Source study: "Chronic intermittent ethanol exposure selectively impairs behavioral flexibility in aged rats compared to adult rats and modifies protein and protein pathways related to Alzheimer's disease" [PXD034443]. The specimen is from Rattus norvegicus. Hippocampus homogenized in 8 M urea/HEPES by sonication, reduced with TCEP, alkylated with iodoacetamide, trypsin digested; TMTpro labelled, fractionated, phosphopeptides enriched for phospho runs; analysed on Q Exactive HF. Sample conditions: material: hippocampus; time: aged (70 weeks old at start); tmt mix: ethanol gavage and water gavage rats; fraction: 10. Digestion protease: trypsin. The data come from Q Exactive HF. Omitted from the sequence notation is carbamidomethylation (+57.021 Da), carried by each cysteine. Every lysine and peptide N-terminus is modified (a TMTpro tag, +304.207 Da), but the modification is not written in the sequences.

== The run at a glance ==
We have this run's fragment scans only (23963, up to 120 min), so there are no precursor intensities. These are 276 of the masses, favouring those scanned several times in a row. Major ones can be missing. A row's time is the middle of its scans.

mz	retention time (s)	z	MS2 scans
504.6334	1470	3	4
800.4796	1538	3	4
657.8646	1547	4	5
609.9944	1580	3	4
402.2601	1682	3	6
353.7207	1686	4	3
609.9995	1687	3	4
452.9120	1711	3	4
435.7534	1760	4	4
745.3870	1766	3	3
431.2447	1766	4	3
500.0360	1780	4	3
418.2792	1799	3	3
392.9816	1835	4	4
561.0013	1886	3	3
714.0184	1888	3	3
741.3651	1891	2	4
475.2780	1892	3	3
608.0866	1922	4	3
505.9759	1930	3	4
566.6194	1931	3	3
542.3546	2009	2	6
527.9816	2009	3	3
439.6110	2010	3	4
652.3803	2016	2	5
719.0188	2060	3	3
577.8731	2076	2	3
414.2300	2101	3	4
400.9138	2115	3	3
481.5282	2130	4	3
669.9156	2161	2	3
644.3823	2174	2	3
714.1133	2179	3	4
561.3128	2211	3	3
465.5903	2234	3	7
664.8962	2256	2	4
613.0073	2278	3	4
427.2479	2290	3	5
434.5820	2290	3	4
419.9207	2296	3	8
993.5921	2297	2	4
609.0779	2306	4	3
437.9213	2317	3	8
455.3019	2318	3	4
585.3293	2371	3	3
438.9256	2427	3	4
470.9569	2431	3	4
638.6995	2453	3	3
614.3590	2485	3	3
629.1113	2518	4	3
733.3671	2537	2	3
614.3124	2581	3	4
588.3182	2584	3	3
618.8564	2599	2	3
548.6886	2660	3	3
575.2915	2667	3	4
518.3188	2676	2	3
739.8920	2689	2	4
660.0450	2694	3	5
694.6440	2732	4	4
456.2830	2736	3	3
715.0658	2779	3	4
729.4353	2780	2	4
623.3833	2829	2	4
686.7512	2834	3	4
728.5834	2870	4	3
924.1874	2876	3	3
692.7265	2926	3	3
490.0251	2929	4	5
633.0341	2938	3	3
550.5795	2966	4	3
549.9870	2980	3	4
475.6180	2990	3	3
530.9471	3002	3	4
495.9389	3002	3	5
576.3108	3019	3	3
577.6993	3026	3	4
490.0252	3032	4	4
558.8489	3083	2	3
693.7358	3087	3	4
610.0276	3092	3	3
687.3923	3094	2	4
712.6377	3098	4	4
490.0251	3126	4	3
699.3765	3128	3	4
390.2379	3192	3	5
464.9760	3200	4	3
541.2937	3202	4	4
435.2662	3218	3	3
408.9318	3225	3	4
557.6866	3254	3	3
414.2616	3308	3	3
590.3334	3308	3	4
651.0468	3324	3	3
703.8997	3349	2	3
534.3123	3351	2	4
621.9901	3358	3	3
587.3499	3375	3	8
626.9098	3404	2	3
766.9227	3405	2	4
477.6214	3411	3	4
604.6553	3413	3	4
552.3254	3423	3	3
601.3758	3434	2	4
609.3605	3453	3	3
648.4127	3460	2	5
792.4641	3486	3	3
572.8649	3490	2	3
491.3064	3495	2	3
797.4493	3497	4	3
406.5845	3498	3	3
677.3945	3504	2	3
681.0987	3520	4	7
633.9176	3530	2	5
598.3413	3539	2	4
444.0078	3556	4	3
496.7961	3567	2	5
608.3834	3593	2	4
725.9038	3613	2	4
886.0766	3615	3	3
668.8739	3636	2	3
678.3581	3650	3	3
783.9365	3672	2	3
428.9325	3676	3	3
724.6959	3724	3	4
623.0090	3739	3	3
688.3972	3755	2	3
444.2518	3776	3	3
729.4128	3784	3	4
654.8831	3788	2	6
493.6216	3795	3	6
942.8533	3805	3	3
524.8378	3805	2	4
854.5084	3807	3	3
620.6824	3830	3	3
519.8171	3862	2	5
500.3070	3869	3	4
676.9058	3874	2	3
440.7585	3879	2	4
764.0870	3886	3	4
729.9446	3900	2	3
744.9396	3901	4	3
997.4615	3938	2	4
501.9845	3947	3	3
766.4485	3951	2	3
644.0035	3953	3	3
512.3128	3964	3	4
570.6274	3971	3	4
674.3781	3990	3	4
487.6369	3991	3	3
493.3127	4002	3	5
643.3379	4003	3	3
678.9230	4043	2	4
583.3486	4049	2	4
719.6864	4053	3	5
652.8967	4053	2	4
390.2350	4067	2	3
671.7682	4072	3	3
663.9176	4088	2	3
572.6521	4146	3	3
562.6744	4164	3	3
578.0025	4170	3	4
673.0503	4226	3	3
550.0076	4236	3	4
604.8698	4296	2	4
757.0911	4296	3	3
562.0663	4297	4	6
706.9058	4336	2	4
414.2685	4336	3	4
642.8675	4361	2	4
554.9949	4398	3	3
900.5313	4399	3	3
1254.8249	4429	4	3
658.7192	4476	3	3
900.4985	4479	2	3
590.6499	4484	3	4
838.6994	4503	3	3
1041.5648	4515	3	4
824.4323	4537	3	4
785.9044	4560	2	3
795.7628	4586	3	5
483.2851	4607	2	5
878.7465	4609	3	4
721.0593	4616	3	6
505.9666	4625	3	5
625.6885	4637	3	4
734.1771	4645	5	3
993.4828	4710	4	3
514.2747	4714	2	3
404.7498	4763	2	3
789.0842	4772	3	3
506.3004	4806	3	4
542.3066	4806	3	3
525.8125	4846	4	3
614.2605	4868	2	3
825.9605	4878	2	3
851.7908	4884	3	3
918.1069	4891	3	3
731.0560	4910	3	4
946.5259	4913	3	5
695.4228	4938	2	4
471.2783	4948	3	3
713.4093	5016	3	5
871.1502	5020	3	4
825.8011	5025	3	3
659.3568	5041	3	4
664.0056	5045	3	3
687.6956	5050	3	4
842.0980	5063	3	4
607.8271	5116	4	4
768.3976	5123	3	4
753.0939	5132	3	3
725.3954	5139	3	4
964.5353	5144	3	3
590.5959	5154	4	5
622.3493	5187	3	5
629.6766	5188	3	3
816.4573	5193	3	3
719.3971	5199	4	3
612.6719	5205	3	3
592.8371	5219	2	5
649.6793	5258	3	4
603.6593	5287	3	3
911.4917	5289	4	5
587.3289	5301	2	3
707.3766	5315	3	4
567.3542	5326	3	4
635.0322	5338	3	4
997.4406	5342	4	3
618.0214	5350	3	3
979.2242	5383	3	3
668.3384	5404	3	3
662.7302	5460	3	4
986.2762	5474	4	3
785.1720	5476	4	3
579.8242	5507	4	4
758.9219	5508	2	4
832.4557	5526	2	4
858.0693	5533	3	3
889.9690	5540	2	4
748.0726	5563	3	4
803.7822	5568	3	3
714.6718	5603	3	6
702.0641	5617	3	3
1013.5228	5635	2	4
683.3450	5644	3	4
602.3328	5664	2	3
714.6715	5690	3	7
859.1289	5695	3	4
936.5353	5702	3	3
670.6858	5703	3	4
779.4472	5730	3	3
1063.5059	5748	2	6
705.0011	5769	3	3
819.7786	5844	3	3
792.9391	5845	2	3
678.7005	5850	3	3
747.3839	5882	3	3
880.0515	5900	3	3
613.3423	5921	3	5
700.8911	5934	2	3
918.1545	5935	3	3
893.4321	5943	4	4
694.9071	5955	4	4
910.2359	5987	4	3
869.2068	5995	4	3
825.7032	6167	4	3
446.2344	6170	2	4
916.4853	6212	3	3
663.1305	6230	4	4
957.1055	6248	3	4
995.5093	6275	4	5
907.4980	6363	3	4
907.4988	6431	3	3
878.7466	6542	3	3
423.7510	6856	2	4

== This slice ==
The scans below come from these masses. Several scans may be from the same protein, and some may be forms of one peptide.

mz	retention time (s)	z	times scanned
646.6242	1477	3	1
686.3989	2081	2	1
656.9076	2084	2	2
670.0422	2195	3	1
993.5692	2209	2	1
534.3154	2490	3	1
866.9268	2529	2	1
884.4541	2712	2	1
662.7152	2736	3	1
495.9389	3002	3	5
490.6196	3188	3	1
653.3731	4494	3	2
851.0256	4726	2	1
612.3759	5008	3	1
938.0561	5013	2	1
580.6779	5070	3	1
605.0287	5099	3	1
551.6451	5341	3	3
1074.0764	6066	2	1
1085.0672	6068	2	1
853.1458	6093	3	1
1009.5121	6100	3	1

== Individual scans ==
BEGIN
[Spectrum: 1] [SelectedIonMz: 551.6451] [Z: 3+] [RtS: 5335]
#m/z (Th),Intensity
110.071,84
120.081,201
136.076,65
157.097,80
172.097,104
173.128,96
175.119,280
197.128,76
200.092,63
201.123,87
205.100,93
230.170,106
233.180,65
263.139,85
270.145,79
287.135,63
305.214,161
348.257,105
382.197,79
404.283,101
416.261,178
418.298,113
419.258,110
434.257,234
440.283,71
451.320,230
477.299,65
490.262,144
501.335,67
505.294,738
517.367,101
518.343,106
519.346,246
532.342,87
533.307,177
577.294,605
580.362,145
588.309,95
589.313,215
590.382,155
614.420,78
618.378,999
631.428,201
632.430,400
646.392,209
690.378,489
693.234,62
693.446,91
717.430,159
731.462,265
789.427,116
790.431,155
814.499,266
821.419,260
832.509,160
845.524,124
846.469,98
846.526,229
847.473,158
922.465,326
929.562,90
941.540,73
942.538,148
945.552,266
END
Plausible peptides:
1. EAIITMISSVER	very high, 99%
Source protein: Pleckstrin homology domain-containing family G member 5 (Plekhg5, Q6RFZ7)
Fragment matches: 173.128 -> IS-CO internal, 175.119 -> y1, 201.123 -> IS internal, 287.135 -> y2-NH3, 305.214 -> intact tag, 434.257 -> b1, 477.299 -> a2, 490.262 -> y4, 505.294 -> b2, 577.294 -> y5, 590.382 -> a3, 618.378 -> b3, 690.378 -> y6, 731.462 -> b4, 814.499 -> b5-H2O, 821.419 -> y7, 832.509 -> b5, 922.465 -> y8

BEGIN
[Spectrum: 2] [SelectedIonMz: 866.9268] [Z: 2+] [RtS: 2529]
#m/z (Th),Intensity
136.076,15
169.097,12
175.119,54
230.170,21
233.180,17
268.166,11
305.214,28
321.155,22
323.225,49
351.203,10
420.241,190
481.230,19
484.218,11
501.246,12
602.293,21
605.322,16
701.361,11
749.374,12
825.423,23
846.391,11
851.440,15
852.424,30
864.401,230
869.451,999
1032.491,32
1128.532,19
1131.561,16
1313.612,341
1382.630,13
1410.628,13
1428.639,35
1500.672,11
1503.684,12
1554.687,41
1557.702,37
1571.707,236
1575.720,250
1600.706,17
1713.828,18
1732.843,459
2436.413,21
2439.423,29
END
Plausible peptides:
1. N[Deamidated]GQGSDPAVTYYR	very high, 99%
Source protein: Cytochrome b5 type B (Cyb5b, P04166)
Fragment matches: 136.076 -> Y immonium, 169.097 -> PA internal, 175.119 -> y1, 268.166 -> PAV internal, 305.214 -> intact tag, 321.155 -> y2-NH3, 420.241 -> b1, 484.218 -> y3-NH3, 501.246 -> y3, 602.293 -> y4, 605.322 -> b3, 701.361 -> y5, 749.374 -> b5, 846.391 -> b6-H2O, 851.440 -> y7-H2O, 852.424 -> y7-NH3, 864.401 -> b6, 869.451 -> y7, 1032.491 -> b8, 1128.532 -> y10, 1131.561 -> b9, 1313.612 -> y12, 1732.843 -> p

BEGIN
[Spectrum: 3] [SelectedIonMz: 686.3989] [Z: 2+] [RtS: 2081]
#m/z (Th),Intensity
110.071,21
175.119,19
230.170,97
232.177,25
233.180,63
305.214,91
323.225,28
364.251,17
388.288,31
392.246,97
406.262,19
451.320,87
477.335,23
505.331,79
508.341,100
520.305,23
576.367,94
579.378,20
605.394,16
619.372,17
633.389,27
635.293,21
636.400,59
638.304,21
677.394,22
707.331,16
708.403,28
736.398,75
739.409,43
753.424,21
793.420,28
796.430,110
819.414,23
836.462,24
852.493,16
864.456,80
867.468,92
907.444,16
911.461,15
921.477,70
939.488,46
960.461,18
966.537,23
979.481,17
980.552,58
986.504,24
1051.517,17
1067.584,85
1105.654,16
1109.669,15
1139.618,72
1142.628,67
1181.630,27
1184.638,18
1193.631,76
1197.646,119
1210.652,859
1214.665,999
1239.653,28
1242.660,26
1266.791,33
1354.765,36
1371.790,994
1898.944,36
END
Plausible peptides:
1. SLACQGK	very high, 99%
Source protein: Fructose-bisphosphate aldolase A (Aldoa, P05065)
Fragment matches: 305.214 -> intact tag, 364.251 -> a1, 392.246 -> b1, 451.320 -> y1, 477.335 -> a2, 505.331 -> b2, 508.341 -> y2, 576.367 -> b3, 619.372 -> y3-NH3, 636.400 -> y3, 677.394 -> p-H2O++, 708.403 -> a4, 736.398 -> b4, 796.430 -> y4, 836.462 -> a5, 864.456 -> b5, 867.468 -> y5, 921.477 -> b6, 980.552 -> y6, 1371.790 -> p

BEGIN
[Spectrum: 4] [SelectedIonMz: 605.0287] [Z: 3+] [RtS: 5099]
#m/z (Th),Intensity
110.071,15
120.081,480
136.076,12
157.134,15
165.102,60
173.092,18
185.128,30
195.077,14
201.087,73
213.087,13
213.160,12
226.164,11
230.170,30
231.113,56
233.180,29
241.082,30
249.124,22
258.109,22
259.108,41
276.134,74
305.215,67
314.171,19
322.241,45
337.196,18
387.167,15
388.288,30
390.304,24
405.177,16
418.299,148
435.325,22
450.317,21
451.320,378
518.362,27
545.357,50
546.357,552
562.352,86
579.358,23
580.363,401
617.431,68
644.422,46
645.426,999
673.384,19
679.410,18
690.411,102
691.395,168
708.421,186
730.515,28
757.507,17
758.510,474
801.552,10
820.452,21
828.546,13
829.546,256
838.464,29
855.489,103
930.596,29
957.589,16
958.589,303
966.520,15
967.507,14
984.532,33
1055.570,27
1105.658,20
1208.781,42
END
Plausible peptides:
1. LQVLAEFQEK	very high, 99%
Source protein: Serine protease inhibitor A3N (Serpina3n, P09006) (or a close relative)
Fragment matches: 120.081 -> F immonium, 157.134 -> LA-CO internal, 173.092 -> AE-CO internal, 185.128 -> LA internal, 201.087 -> AE internal, 213.160 -> VL internal, 226.164 -> y1++, 258.109 -> QE internal, 276.134 -> FQ internal, 305.215 -> intact tag, 314.171 -> LAE internal, 387.167 -> EFQ-H2O internal, 390.304 -> a1, 405.177 -> EFQ internal, 418.299 -> b1, 451.320 -> y1, 518.362 -> a2, 546.357 -> b2, 562.352 -> y2-H2O, 580.363 -> y2, 617.431 -> a3, 645.426 -> b3, 690.411 -> y3-H2O, 691.395 -> y3-NH3, 708.421 -> y3, 730.515 -> a4, 758.510 -> b4, 801.552 -> a5, 829.546 -> b5, 838.464 -> y4-NH3, 855.489 -> y4, 930.596 -> a6, 958.589 -> b6, 966.520 -> y5-H2O, 967.507 -> y5-NH3, 984.532 -> y5, 1055.570 -> y6, 1105.658 -> b7

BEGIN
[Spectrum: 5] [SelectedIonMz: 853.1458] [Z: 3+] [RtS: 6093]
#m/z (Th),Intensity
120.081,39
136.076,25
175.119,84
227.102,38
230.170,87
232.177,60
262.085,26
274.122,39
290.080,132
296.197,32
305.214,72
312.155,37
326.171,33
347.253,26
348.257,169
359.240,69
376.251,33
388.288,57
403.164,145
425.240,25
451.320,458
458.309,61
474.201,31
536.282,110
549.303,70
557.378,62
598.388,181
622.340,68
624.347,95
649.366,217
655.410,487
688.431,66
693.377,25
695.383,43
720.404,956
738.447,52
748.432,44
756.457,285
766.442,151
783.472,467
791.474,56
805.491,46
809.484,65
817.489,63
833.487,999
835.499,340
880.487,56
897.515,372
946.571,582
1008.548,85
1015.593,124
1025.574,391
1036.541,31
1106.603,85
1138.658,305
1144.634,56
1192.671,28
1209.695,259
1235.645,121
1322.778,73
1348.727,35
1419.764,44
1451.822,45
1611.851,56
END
Plausible peptides:
1. ACIAIICELALQNPEVVALR	very high, 99%
Source protein: RPTOR independent companion of MTOR, complex 2 (Rictor, A0A8I5ZNG4)
Fragment matches: 175.119 -> y1, 227.102 -> PE internal, 262.085 -> CE-CO internal, 274.122 -> CI internal, 290.080 -> CE internal, 305.214 -> intact tag, 326.171 -> PEV internal, 348.257 -> a1, 359.240 -> y3, 376.251 -> b1, 403.164 -> ICE internal, 425.240 -> PEVV internal, 458.309 -> y4, 474.201 -> CELA internal, 536.282 -> b2, 557.378 -> y5, 649.366 -> b3, 720.404 -> b4, 766.442 -> y7-NH3, 783.472 -> y7, 805.491 -> a5, 833.487 -> b5, 880.487 -> y8-NH3, 897.515 -> y8, 946.571 -> b6, 1008.548 -> y9-NH3, 1025.574 -> y9, 1106.603 -> b7, 1138.658 -> y10, 1192.671 -> y11-NH3, 1209.695 -> y11, 1235.645 -> b8, 1322.778 -> y12, 1348.727 -> b9, 1419.764 -> b10, 1451.822 -> y13, 1611.851 -> y14

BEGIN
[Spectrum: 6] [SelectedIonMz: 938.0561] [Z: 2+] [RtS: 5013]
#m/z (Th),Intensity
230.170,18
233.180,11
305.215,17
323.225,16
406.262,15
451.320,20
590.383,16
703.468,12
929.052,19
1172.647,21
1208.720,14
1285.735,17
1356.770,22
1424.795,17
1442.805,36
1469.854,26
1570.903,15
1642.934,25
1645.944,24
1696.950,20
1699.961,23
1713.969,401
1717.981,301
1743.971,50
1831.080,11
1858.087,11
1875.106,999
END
Plausible peptides:
1. TLAILQIESEK + a sodium ion in place of a proton (+21.982 Da) (site open)	low, 40%
2. another sequence or form	low, 60%
Source protein: NADH dehydrogenase [ubiquinone] 1 beta subcomplex subunit 5, mitochondrial (Ndufb5, D4A565), if the peptide is right
Fragment matches: 305.215 -> intact tag, 406.262 -> b1, 451.320 -> y1, 590.383 -> b3, 703.468 -> b4, 929.052 -> p-H2O++, 1172.647 -> y7, 1208.720 -> b8, 1285.735 -> y8, 1356.770 -> y9, 1424.795 -> b10, 1469.854 -> y10, 1875.106 -> p

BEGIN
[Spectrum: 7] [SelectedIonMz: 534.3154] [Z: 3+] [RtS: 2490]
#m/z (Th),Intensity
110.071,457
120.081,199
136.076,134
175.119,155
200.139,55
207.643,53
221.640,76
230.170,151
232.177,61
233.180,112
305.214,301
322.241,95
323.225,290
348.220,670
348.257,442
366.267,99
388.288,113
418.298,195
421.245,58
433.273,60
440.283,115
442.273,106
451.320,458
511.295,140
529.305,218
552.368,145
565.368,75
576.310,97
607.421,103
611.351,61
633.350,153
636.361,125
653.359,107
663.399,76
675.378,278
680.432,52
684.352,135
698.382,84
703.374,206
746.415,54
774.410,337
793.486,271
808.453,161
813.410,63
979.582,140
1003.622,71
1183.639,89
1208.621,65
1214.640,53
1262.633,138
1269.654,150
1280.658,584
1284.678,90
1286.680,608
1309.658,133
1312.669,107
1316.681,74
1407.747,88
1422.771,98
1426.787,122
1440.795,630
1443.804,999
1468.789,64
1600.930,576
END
Plausible peptides:
1. LFQDGEKR	high, 90%
Source protein: Transmembrane protein 203 (Tmem203, A0ABK0M3G7)
Fragment matches: 120.081 -> F immonium, 175.119 -> y1, 305.214 -> intact tag, 418.298 -> b1, 565.368 -> b2, 607.421 -> y2, 793.486 -> y4, 808.453 -> b4, 1183.639 -> y7, 1600.930 -> p

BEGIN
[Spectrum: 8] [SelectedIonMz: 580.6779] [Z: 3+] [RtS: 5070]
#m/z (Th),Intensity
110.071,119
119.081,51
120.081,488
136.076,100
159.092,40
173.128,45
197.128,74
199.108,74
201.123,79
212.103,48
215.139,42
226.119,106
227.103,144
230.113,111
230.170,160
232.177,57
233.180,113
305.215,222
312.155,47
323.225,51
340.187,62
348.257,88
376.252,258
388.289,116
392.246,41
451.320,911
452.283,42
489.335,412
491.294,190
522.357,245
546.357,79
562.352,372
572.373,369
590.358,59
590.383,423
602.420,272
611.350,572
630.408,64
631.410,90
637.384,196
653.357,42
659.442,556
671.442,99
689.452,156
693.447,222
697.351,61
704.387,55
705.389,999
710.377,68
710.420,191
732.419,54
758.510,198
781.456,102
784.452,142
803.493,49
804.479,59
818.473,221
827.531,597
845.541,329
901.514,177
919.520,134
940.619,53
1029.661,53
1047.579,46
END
Plausible peptides:
1. WVDITQLEK	very high, 99%
Source protein: TBC1 domain family member 9 (Tbc1d9, D3ZXE3)
Fragment matches: 159.092 -> W immonium, 305.215 -> intact tag, 451.320 -> y1, 491.294 -> b1, 562.352 -> y2-H2O, 590.358 -> b2, 693.447 -> y3, 705.389 -> b3, 803.493 -> y4-H2O, 804.479 -> y4-NH3, 818.473 -> b4, 901.514 -> b5-H2O, 919.520 -> b5, 1047.579 -> b6

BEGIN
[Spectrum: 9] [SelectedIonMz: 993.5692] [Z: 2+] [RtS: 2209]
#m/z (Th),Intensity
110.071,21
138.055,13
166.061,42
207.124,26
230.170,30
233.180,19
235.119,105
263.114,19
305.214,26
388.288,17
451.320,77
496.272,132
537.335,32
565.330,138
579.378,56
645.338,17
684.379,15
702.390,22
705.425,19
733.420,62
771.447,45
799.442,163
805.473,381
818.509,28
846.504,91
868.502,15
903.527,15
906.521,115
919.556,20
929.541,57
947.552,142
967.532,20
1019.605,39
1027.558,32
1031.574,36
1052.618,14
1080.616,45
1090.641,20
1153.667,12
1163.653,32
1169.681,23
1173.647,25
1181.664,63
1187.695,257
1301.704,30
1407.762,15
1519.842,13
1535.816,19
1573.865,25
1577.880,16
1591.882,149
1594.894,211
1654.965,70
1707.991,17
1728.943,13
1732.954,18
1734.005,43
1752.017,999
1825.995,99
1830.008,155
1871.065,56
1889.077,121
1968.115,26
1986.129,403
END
Plausible peptides:
1. PHPYPALTPEQK	very high, 99%
Source protein: Fructose-bisphosphate aldolase A (Aldoa, P05065)
Fragment matches: 110.071 -> H immonium, 305.214 -> intact tag, 451.320 -> y1, 579.378 -> y2, 771.447 -> a4, 799.442 -> b4, 805.473 -> y4, 906.521 -> y5, 967.532 -> b6, 1019.605 -> y6, 1052.618 -> a7, 1080.616 -> b7, 1090.641 -> y7, 1153.667 -> a8, 1163.653 -> b8-H2O, 1169.681 -> y8-H2O, 1181.664 -> b8, 1187.695 -> y8, 1407.762 -> b10, 1535.816 -> b11, 1986.129 -> p

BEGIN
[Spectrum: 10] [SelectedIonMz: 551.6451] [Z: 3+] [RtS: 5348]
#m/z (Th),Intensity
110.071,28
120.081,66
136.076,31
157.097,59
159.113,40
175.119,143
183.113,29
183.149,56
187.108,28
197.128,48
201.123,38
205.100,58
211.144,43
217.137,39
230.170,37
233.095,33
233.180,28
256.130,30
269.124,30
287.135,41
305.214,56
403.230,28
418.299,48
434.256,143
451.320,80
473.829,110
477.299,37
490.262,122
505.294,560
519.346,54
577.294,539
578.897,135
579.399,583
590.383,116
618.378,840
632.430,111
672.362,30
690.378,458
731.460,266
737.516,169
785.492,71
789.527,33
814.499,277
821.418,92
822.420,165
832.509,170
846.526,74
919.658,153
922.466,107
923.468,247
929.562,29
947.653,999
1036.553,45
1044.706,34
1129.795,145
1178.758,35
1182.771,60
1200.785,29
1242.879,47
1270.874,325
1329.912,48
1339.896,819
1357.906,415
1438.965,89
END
The same precursor as scan 1 and at about the same time. The peaks in common include scan 1's b4, b5, y1, y4, y5, y6, y7 and y8.
Plausible peptides:
1. EAIITMISSVER	very high, 99%
Source protein: Pleckstrin homology domain-containing family G member 5 (Plekhg5, Q6RFZ7)
Fragment matches: 159.113 -> SV-CO internal, 175.119 -> y1, 183.113 -> IS-H2O internal, 187.108 -> SV internal, 201.123 -> IS internal, 205.100 -> TM-CO internal, 233.095 -> TM internal, 287.135 -> y2-NH3, 305.214 -> intact tag, 403.230 -> y3, 434.256 -> b1, 477.299 -> a2, 490.262 -> y4, 505.294 -> b2, 577.294 -> y5, 590.383 -> a3, 618.378 -> b3, 672.362 -> y6-H2O, 690.378 -> y6, 731.460 -> b4, 814.499 -> b5-H2O, 821.418 -> y7, 832.509 -> b5, 922.466 -> y8

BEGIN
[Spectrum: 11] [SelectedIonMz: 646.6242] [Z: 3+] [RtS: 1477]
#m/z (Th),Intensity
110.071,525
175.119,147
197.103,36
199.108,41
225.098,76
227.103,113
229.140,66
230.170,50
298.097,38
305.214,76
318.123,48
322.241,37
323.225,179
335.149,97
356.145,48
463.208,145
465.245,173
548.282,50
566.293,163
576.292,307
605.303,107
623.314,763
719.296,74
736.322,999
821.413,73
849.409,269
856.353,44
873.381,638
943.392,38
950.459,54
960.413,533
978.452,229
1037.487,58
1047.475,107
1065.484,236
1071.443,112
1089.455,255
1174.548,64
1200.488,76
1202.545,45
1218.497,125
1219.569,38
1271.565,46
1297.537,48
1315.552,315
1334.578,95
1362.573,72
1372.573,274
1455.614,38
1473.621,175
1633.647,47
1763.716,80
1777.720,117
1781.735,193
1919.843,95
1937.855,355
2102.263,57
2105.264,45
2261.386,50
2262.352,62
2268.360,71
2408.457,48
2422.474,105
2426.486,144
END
Plausible peptides:
1. CTGPEESHCLQCR	very high, 99%
Source protein: Protein disulfide isomerase Creld1 (Creld1, Q4V7F2)
Fragment matches: 110.071 -> H immonium, 175.119 -> y1, 197.103 -> SH-CO internal, 199.108 -> PE-CO internal, 225.098 -> SH internal, 227.103 -> PE internal, 298.097 -> HC internal, 305.214 -> intact tag, 318.123 -> y2-NH3, 335.149 -> y2, 356.145 -> PEE internal, 463.208 -> y3, 465.245 -> b1, 548.282 -> b2-H2O, 566.293 -> b2, 576.292 -> y4, 605.303 -> b3-H2O, 623.314 -> b3, 719.296 -> y5-NH3, 736.322 -> y5, 821.413 -> a5, 849.409 -> b5, 856.353 -> y6-NH3, 873.381 -> y6, 943.392 -> y7-NH3, 950.459 -> a6, 960.413 -> y7, 978.452 -> b6, 1037.487 -> a7, 1047.475 -> b7-H2O, 1065.484 -> b7, 1071.443 -> y8-H2O, 1089.455 -> y8, 1174.548 -> a8, 1200.488 -> y9-H2O, 1202.545 -> b8, 1218.497 -> y9, 1297.537 -> y10-H2O, 1315.552 -> y10, 1334.578 -> a9, 1362.573 -> b9, 1372.573 -> y11, 1455.614 -> y12-H2O, 1473.621 -> y12, 1937.855 -> p

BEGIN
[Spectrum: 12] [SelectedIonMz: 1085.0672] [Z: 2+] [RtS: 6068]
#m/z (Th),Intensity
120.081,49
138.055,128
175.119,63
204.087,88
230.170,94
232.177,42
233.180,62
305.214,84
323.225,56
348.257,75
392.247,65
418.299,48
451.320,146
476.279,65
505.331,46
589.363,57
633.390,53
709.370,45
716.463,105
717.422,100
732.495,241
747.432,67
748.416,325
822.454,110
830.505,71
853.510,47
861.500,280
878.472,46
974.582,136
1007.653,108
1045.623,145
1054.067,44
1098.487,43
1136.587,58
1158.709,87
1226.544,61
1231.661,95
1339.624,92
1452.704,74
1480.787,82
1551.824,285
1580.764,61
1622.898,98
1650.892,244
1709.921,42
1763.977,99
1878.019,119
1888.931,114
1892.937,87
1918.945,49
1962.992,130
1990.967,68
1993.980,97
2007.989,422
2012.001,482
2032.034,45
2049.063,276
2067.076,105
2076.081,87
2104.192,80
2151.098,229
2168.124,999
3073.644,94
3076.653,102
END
Plausible peptides: not identified

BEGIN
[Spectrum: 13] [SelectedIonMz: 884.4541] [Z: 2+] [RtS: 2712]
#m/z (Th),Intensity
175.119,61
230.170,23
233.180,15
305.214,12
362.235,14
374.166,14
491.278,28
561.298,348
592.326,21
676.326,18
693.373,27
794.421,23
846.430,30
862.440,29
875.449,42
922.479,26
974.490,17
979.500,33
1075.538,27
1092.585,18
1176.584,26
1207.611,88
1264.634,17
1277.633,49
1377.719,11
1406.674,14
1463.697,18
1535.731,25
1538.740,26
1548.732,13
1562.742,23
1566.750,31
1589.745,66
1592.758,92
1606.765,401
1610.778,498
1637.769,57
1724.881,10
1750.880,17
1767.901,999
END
Plausible peptides:
1. GETTTQGLDGLSER	very high, 99%
Source protein: Fructose-bisphosphate aldolase A (Aldoa, P05065)
Fragment matches: 175.119 -> y1, 305.214 -> intact tag, 362.235 -> b1, 374.166 -> y3-NH3, 491.278 -> b2, 561.298 -> y5, 592.326 -> b3, 676.326 -> y6, 693.373 -> b4, 794.421 -> b5, 846.430 -> y8, 875.449 -> p-H2O++, 922.479 -> b6, 974.490 -> y9, 979.500 -> b7, 1075.538 -> y10, 1092.585 -> b8, 1176.584 -> y11, 1207.611 -> b9, 1264.634 -> b10, 1277.633 -> y12, 1377.719 -> b11, 1406.674 -> y13, 1767.901 -> p

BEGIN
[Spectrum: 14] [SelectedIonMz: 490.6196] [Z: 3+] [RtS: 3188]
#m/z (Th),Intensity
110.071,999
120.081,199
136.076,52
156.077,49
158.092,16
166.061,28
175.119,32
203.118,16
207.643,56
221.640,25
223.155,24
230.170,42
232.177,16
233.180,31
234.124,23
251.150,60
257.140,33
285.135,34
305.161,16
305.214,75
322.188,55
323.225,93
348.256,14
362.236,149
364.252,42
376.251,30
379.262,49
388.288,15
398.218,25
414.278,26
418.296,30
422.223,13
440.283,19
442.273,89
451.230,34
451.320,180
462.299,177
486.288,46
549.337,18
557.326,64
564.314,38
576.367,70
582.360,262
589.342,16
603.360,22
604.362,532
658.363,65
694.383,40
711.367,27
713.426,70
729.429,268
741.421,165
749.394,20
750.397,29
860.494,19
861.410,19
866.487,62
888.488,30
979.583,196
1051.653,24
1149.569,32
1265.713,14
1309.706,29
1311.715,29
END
Plausible peptides:
1. ADLHFMK	very high, 99%
Source protein: Electroneutral sodium bicarbonate exchanger 1 (Slc4a8, Q6RVG2)
Fragment matches: 110.071 -> H immonium, 120.081 -> F immonium, 223.155 -> LH-CO internal, 251.150 -> LH internal, 257.140 -> HF-CO internal, 285.135 -> HF internal, 305.214 -> intact tag, 348.256 -> a1, 376.251 -> b1, 398.218 -> LHF internal, 451.320 -> y1, 576.367 -> a3, 582.360 -> y2, 604.362 -> b3, 713.426 -> a4, 729.429 -> y3, 741.421 -> b4, 860.494 -> a5, 866.487 -> y4, 888.488 -> b5

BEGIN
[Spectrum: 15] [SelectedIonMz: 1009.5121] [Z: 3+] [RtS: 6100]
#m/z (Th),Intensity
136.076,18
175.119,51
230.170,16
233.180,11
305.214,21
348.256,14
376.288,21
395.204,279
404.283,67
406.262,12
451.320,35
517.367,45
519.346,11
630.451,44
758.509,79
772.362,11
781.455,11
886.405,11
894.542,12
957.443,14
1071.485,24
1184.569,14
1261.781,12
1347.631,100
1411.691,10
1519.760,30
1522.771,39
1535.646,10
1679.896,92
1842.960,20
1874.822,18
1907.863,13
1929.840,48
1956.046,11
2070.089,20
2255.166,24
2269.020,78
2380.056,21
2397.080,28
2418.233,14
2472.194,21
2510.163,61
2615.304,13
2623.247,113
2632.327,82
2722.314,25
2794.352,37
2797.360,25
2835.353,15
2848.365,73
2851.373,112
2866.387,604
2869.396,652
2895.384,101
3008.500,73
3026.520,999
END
Plausible peptides:
1. VILQPLEGIMGSDYINANYVDGYR, carrying a sodium ion in place of a proton (+21.982 Da) at an undetermined site	high, 90%
Source protein: Receptor-type tyrosine-protein phosphatase S (Ptprs, Q64605)
Fragment matches: 136.076 -> Y immonium, 175.119 -> y1, 305.214 -> intact tag, 376.288 -> a1, 395.204 -> y3, 404.283 -> b1, 517.367 -> b2, 630.451 -> b3, 758.509 -> b4, 772.362 -> y6, 886.405 -> y7, 957.443 -> y8, 1071.485 -> y9, 1184.569 -> y10, 1347.631 -> y11, 1679.896 -> b13, 1842.960 -> b14, 1907.863 -> y17, 1956.046 -> b15, 2070.089 -> b16, 2255.166 -> b18, 2269.020 -> y20, 2380.056 -> y21-NH3, 2397.080 -> y21, 2418.233 -> b19, 2510.163 -> y22, 2615.304 -> b21-NH3, 2623.247 -> y23, 2632.327 -> b21, 3026.520 -> p

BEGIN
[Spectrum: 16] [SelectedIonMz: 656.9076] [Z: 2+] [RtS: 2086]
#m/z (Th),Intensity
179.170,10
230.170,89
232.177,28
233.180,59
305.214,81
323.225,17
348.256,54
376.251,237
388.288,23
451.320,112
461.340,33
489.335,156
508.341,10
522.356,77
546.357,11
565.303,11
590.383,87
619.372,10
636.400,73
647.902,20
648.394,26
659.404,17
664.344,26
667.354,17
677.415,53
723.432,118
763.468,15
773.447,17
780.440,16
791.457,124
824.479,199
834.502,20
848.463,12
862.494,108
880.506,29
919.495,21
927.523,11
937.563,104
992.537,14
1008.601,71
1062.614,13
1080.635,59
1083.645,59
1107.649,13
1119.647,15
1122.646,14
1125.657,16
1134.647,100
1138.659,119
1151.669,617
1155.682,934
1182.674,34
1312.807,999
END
Plausible peptides:
1. AITSNAK	very high, 99%
Source protein: Peptidyl-prolyl cis-trans isomerase FKBP8 (Fkbp8, Q3B7U9)
Fragment matches: 305.214 -> intact tag, 348.256 -> a1, 376.251 -> b1, 451.320 -> y1, 461.340 -> a2, 489.335 -> b2, 522.356 -> y2, 590.383 -> b3, 619.372 -> y3-NH3, 636.400 -> y3, 647.902 -> p-H2O++, 648.394 -> p-NH3++, 659.404 -> b4-H2O, 677.415 -> b4, 723.432 -> y4, 773.447 -> b5-H2O, 791.457 -> b5, 824.479 -> y5, 834.502 -> a6, 862.494 -> b6, 937.563 -> y6, 1312.807 -> p

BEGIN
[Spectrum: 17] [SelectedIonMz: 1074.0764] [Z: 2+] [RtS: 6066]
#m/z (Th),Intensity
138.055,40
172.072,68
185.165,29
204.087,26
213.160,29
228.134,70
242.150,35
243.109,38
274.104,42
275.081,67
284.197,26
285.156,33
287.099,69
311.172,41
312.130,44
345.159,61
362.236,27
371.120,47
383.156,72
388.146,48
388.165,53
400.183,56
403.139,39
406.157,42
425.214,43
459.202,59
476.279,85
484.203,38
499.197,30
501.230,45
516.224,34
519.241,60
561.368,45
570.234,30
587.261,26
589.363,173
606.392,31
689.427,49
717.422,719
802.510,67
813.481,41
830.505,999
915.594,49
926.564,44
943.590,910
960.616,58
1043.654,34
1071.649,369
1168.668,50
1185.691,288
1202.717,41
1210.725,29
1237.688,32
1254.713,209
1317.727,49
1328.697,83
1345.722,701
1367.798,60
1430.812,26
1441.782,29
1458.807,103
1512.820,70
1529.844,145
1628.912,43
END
Plausible peptides:
1. GNLQLLQNCLAVLNGDT	very high, 99%
Source protein: Sorting nexin (Snx6, F7FPM8)
Fragment matches: 172.072 -> NG internal, 185.165 -> VL-CO internal, 213.160 -> VL internal, 228.134 -> NL internal, 242.150 -> LQ internal, 243.109 -> QN internal, 274.104 -> y3-H2O, 275.081 -> NC internal, 284.197 -> LAV internal, 285.156 -> LNG internal, 287.099 -> NGD internal, 345.159 -> CLA internal, 362.236 -> b1, 388.146 -> y4-H2O, 388.165 -> NCL internal, 400.183 -> LNGD internal, 403.139 -> QNC internal, 406.157 -> y4, 459.202 -> NCLA internal, 476.279 -> b2, 501.230 -> y5-H2O, 516.224 -> LQNC internal, 519.241 -> y5, 561.368 -> a3, 589.363 -> b3, 689.427 -> a4, 717.422 -> b4, 802.510 -> a5, 813.481 -> b5-NH3, 830.505 -> b5, 915.594 -> a6, 926.564 -> b6-NH3, 943.590 -> b6, 1043.654 -> a7, 1071.649 -> b7, 1168.668 -> b8-NH3, 1185.691 -> b8, 1317.727 -> a9, 1328.697 -> b9-NH3, 1345.722 -> b9, 1430.812 -> a10, 1441.782 -> b10-NH3, 1458.807 -> b10, 1512.820 -> b11-NH3, 1529.844 -> b11, 1628.912 -> b12

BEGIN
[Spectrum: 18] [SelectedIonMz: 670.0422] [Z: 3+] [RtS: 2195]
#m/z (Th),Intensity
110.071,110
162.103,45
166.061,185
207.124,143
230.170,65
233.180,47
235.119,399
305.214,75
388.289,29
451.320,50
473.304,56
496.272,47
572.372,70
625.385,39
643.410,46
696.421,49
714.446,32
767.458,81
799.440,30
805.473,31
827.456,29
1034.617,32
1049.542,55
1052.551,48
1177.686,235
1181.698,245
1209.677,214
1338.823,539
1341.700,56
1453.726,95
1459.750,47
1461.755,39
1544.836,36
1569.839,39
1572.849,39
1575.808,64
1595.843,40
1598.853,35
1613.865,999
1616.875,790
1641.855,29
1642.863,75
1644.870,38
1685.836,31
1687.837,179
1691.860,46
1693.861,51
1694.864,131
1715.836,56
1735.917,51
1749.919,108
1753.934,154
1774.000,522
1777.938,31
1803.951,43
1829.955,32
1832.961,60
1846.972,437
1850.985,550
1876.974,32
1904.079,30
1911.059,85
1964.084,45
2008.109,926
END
Plausible peptides: not identified

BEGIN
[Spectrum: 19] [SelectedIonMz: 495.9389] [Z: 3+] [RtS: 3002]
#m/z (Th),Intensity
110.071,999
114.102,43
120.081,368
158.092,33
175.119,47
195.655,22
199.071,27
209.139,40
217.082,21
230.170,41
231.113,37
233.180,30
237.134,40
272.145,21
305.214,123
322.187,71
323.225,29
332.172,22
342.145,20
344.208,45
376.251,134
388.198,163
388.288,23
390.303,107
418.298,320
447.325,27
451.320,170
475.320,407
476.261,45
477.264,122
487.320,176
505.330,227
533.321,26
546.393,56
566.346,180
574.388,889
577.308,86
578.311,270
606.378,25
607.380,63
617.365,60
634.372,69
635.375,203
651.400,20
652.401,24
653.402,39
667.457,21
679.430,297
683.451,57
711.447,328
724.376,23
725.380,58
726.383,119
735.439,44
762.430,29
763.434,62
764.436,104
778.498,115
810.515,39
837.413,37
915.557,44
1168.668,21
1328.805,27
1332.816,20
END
Plausible peptides: unidentified

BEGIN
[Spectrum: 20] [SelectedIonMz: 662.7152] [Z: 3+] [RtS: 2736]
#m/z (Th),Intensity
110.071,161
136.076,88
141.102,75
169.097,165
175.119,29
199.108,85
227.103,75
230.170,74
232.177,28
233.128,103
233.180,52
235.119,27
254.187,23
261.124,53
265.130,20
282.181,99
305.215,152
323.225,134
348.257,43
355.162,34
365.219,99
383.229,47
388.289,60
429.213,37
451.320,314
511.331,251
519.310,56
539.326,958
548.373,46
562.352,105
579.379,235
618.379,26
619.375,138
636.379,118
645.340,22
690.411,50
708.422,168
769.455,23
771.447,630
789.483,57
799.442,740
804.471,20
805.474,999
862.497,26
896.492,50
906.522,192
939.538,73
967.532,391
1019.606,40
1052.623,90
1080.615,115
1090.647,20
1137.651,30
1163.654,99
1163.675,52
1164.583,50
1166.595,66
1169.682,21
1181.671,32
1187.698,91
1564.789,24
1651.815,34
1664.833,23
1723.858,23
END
The same neutral mass as scan 9, at another charge, but 9 min later. The peaks in common include scan 9's b8, y1, y2, y4, y5, y6, y7 and y8.
Plausible peptides:
1. PHPYPALTPEQK	very high, 99%
Source protein: Fructose-bisphosphate aldolase A (Aldoa, P05065)
Fragment matches: 110.071 -> H immonium, 136.076 -> Y immonium, 141.102 -> PA-CO internal, 169.097 -> PA internal, 199.108 -> TP internal, 227.103 -> PE internal, 233.128 -> PY-CO internal, 235.119 -> HP internal, 261.124 -> PY internal, 282.181 -> PAL internal, 305.215 -> intact tag, 355.162 -> PEQ internal, 383.229 -> PALT internal, 429.213 -> PYPA internal, 451.320 -> y1, 511.331 -> a2, 539.326 -> b2, 562.352 -> y2-NH3, 579.379 -> y2, 636.379 -> b3, 690.411 -> y3-H2O, 708.422 -> y3, 771.447 -> a4, 799.442 -> b4, 805.474 -> y4, 896.492 -> b5, 906.522 -> y5, 939.538 -> a6, 967.532 -> b6, 1019.606 -> y6, 1052.623 -> a7, 1080.615 -> b7, 1090.647 -> y7, 1163.654 -> b8-H2O, 1169.682 -> y8-H2O, 1181.671 -> b8, 1187.698 -> y8

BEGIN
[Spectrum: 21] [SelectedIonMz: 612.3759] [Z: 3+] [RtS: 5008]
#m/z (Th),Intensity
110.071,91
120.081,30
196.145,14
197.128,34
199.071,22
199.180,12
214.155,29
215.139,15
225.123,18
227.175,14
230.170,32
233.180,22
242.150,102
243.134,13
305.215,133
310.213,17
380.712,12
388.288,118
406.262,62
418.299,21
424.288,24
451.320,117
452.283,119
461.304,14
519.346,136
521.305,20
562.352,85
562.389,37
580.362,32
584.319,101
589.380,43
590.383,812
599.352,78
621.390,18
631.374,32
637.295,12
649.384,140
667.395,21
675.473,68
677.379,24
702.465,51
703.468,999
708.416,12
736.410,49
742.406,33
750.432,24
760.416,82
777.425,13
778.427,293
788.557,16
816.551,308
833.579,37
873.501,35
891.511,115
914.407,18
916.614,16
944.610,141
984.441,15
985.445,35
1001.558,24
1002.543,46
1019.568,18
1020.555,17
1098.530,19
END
Plausible peptides: unassigned

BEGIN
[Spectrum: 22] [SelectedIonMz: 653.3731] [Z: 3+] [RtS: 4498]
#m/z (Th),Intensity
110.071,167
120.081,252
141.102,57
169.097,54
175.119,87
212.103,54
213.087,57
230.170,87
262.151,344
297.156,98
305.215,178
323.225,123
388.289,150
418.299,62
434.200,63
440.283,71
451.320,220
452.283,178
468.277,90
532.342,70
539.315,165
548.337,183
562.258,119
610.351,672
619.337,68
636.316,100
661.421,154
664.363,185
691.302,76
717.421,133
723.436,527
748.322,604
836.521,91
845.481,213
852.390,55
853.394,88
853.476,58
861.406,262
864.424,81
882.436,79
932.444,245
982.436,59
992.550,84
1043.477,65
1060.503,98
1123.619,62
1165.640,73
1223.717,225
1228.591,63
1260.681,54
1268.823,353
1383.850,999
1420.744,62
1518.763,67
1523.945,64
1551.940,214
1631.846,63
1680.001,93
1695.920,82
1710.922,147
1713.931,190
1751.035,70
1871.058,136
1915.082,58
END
Plausible peptides:
1. LNQGQFIELCK	high, 85%
2. another sequence or form	very low, 15%
Source protein: TBC1 domain family member 9 (Tbc1d9, D3ZXE3)
Fragment matches: 120.081 -> F immonium, 305.215 -> intact tag, 418.299 -> b1, 451.320 -> y1, 532.342 -> b2, 717.421 -> b4, 845.481 -> b5, 853.476 -> y4, 992.550 -> b6

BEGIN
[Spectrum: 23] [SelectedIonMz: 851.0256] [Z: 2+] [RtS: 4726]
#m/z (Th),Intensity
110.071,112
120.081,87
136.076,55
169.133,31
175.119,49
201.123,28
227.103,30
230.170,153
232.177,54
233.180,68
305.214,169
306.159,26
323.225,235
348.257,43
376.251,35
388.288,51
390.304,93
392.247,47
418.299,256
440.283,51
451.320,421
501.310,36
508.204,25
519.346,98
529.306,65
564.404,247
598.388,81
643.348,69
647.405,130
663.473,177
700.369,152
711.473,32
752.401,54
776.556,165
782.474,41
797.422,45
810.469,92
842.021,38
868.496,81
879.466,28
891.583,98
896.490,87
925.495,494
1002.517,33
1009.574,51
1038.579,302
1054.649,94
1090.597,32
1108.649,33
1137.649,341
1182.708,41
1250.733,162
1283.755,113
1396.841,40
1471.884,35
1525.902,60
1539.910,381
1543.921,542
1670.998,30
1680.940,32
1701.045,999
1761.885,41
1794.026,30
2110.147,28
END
Plausible peptides:
1. LTQYDIVIK	very high, 99%
Source protein: Inter-alpha-trypsin inhibitor heavy chain H1 (Itih1, B2RYM3)
Fragment matches: 136.076 -> Y immonium, 305.214 -> intact tag, 390.304 -> a1, 418.299 -> b1, 451.320 -> y1, 508.204 -> TQYD internal, 519.346 -> b2, 564.404 -> y2, 647.405 -> b3, 663.473 -> y3, 776.556 -> y4, 782.474 -> a4, 810.469 -> b4, 842.021 -> p-H2O++, 891.583 -> y5, 925.495 -> b5, 1038.579 -> b6, 1054.649 -> y6, 1137.649 -> b7, 1182.708 -> y7, 1250.733 -> b8, 1283.755 -> y8, 1701.045 -> p

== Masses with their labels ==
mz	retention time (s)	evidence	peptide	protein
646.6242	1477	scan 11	CTGPEESHCLQCR	Creld1
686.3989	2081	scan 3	SLACQGK	Aldoa
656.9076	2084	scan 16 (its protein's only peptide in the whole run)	AITSNAK	Fkbp8 (rests on one peptide)
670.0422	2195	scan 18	not assigned	-
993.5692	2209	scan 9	PHPYPALTPEQK	Aldoa
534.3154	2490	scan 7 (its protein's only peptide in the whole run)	LFQDGEKR	Tmem203 (rests on one peptide)
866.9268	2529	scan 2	N[Deamidated]GQGSDPAVTYYR	Cyb5b
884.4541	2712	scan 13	GETTTQGLDGLSER	Aldoa
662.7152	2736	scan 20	PHPYPALTPEQK	Aldoa
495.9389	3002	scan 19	not assigned	-
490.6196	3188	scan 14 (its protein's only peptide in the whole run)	ADLHFMK	Slc4a8 (rests on one peptide)
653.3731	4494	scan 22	LNQGQFIELCK	Tbc1d9
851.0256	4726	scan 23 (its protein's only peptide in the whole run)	LTQYDIVIK	Itih1 (rests on one peptide)
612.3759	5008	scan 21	not assigned	-
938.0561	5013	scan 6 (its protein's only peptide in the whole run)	TLAILQIESEK with a sodium ion in place of a proton (+21.982 Da); the site is not settled (only a guess)	Ndufb5, if the peptide is right (rests on one peptide)
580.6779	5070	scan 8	WVDITQLEK	Tbc1d9
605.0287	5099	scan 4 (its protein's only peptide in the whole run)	LQVLAEFQEK	Serpina3n (or a close relative) (rests on one peptide)
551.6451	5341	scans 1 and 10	EAIITMISSVER	Plekhg5
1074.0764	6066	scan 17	GNLQLLQNCLAVLNGDT	Snx6
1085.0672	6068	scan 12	not assigned	-
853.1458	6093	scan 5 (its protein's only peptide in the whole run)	ACIAIICELALQNPEVVALR	Rictor (rests on one peptide)
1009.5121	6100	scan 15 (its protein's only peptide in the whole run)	VILQPLEGIMGSDYINANYVDGYR with a sodium ion in place of a proton (+21.982 Da); the site is not settled	Ptprs (rests on one peptide)

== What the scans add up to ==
- Scans 3, 9, 13 and 20: 3 peptides of Fructose-bisphosphate aldolase A (Aldoa, P05065). These scans cover residues 2-13, 121-134 and 336-342 of its 364 residues.
- Scans 8 and 22: 2 peptides of TBC1 domain family member 9 (Tbc1d9, D3ZXE3). These scans cover residues 203-211 and 1022-1032 of its 1262 residues.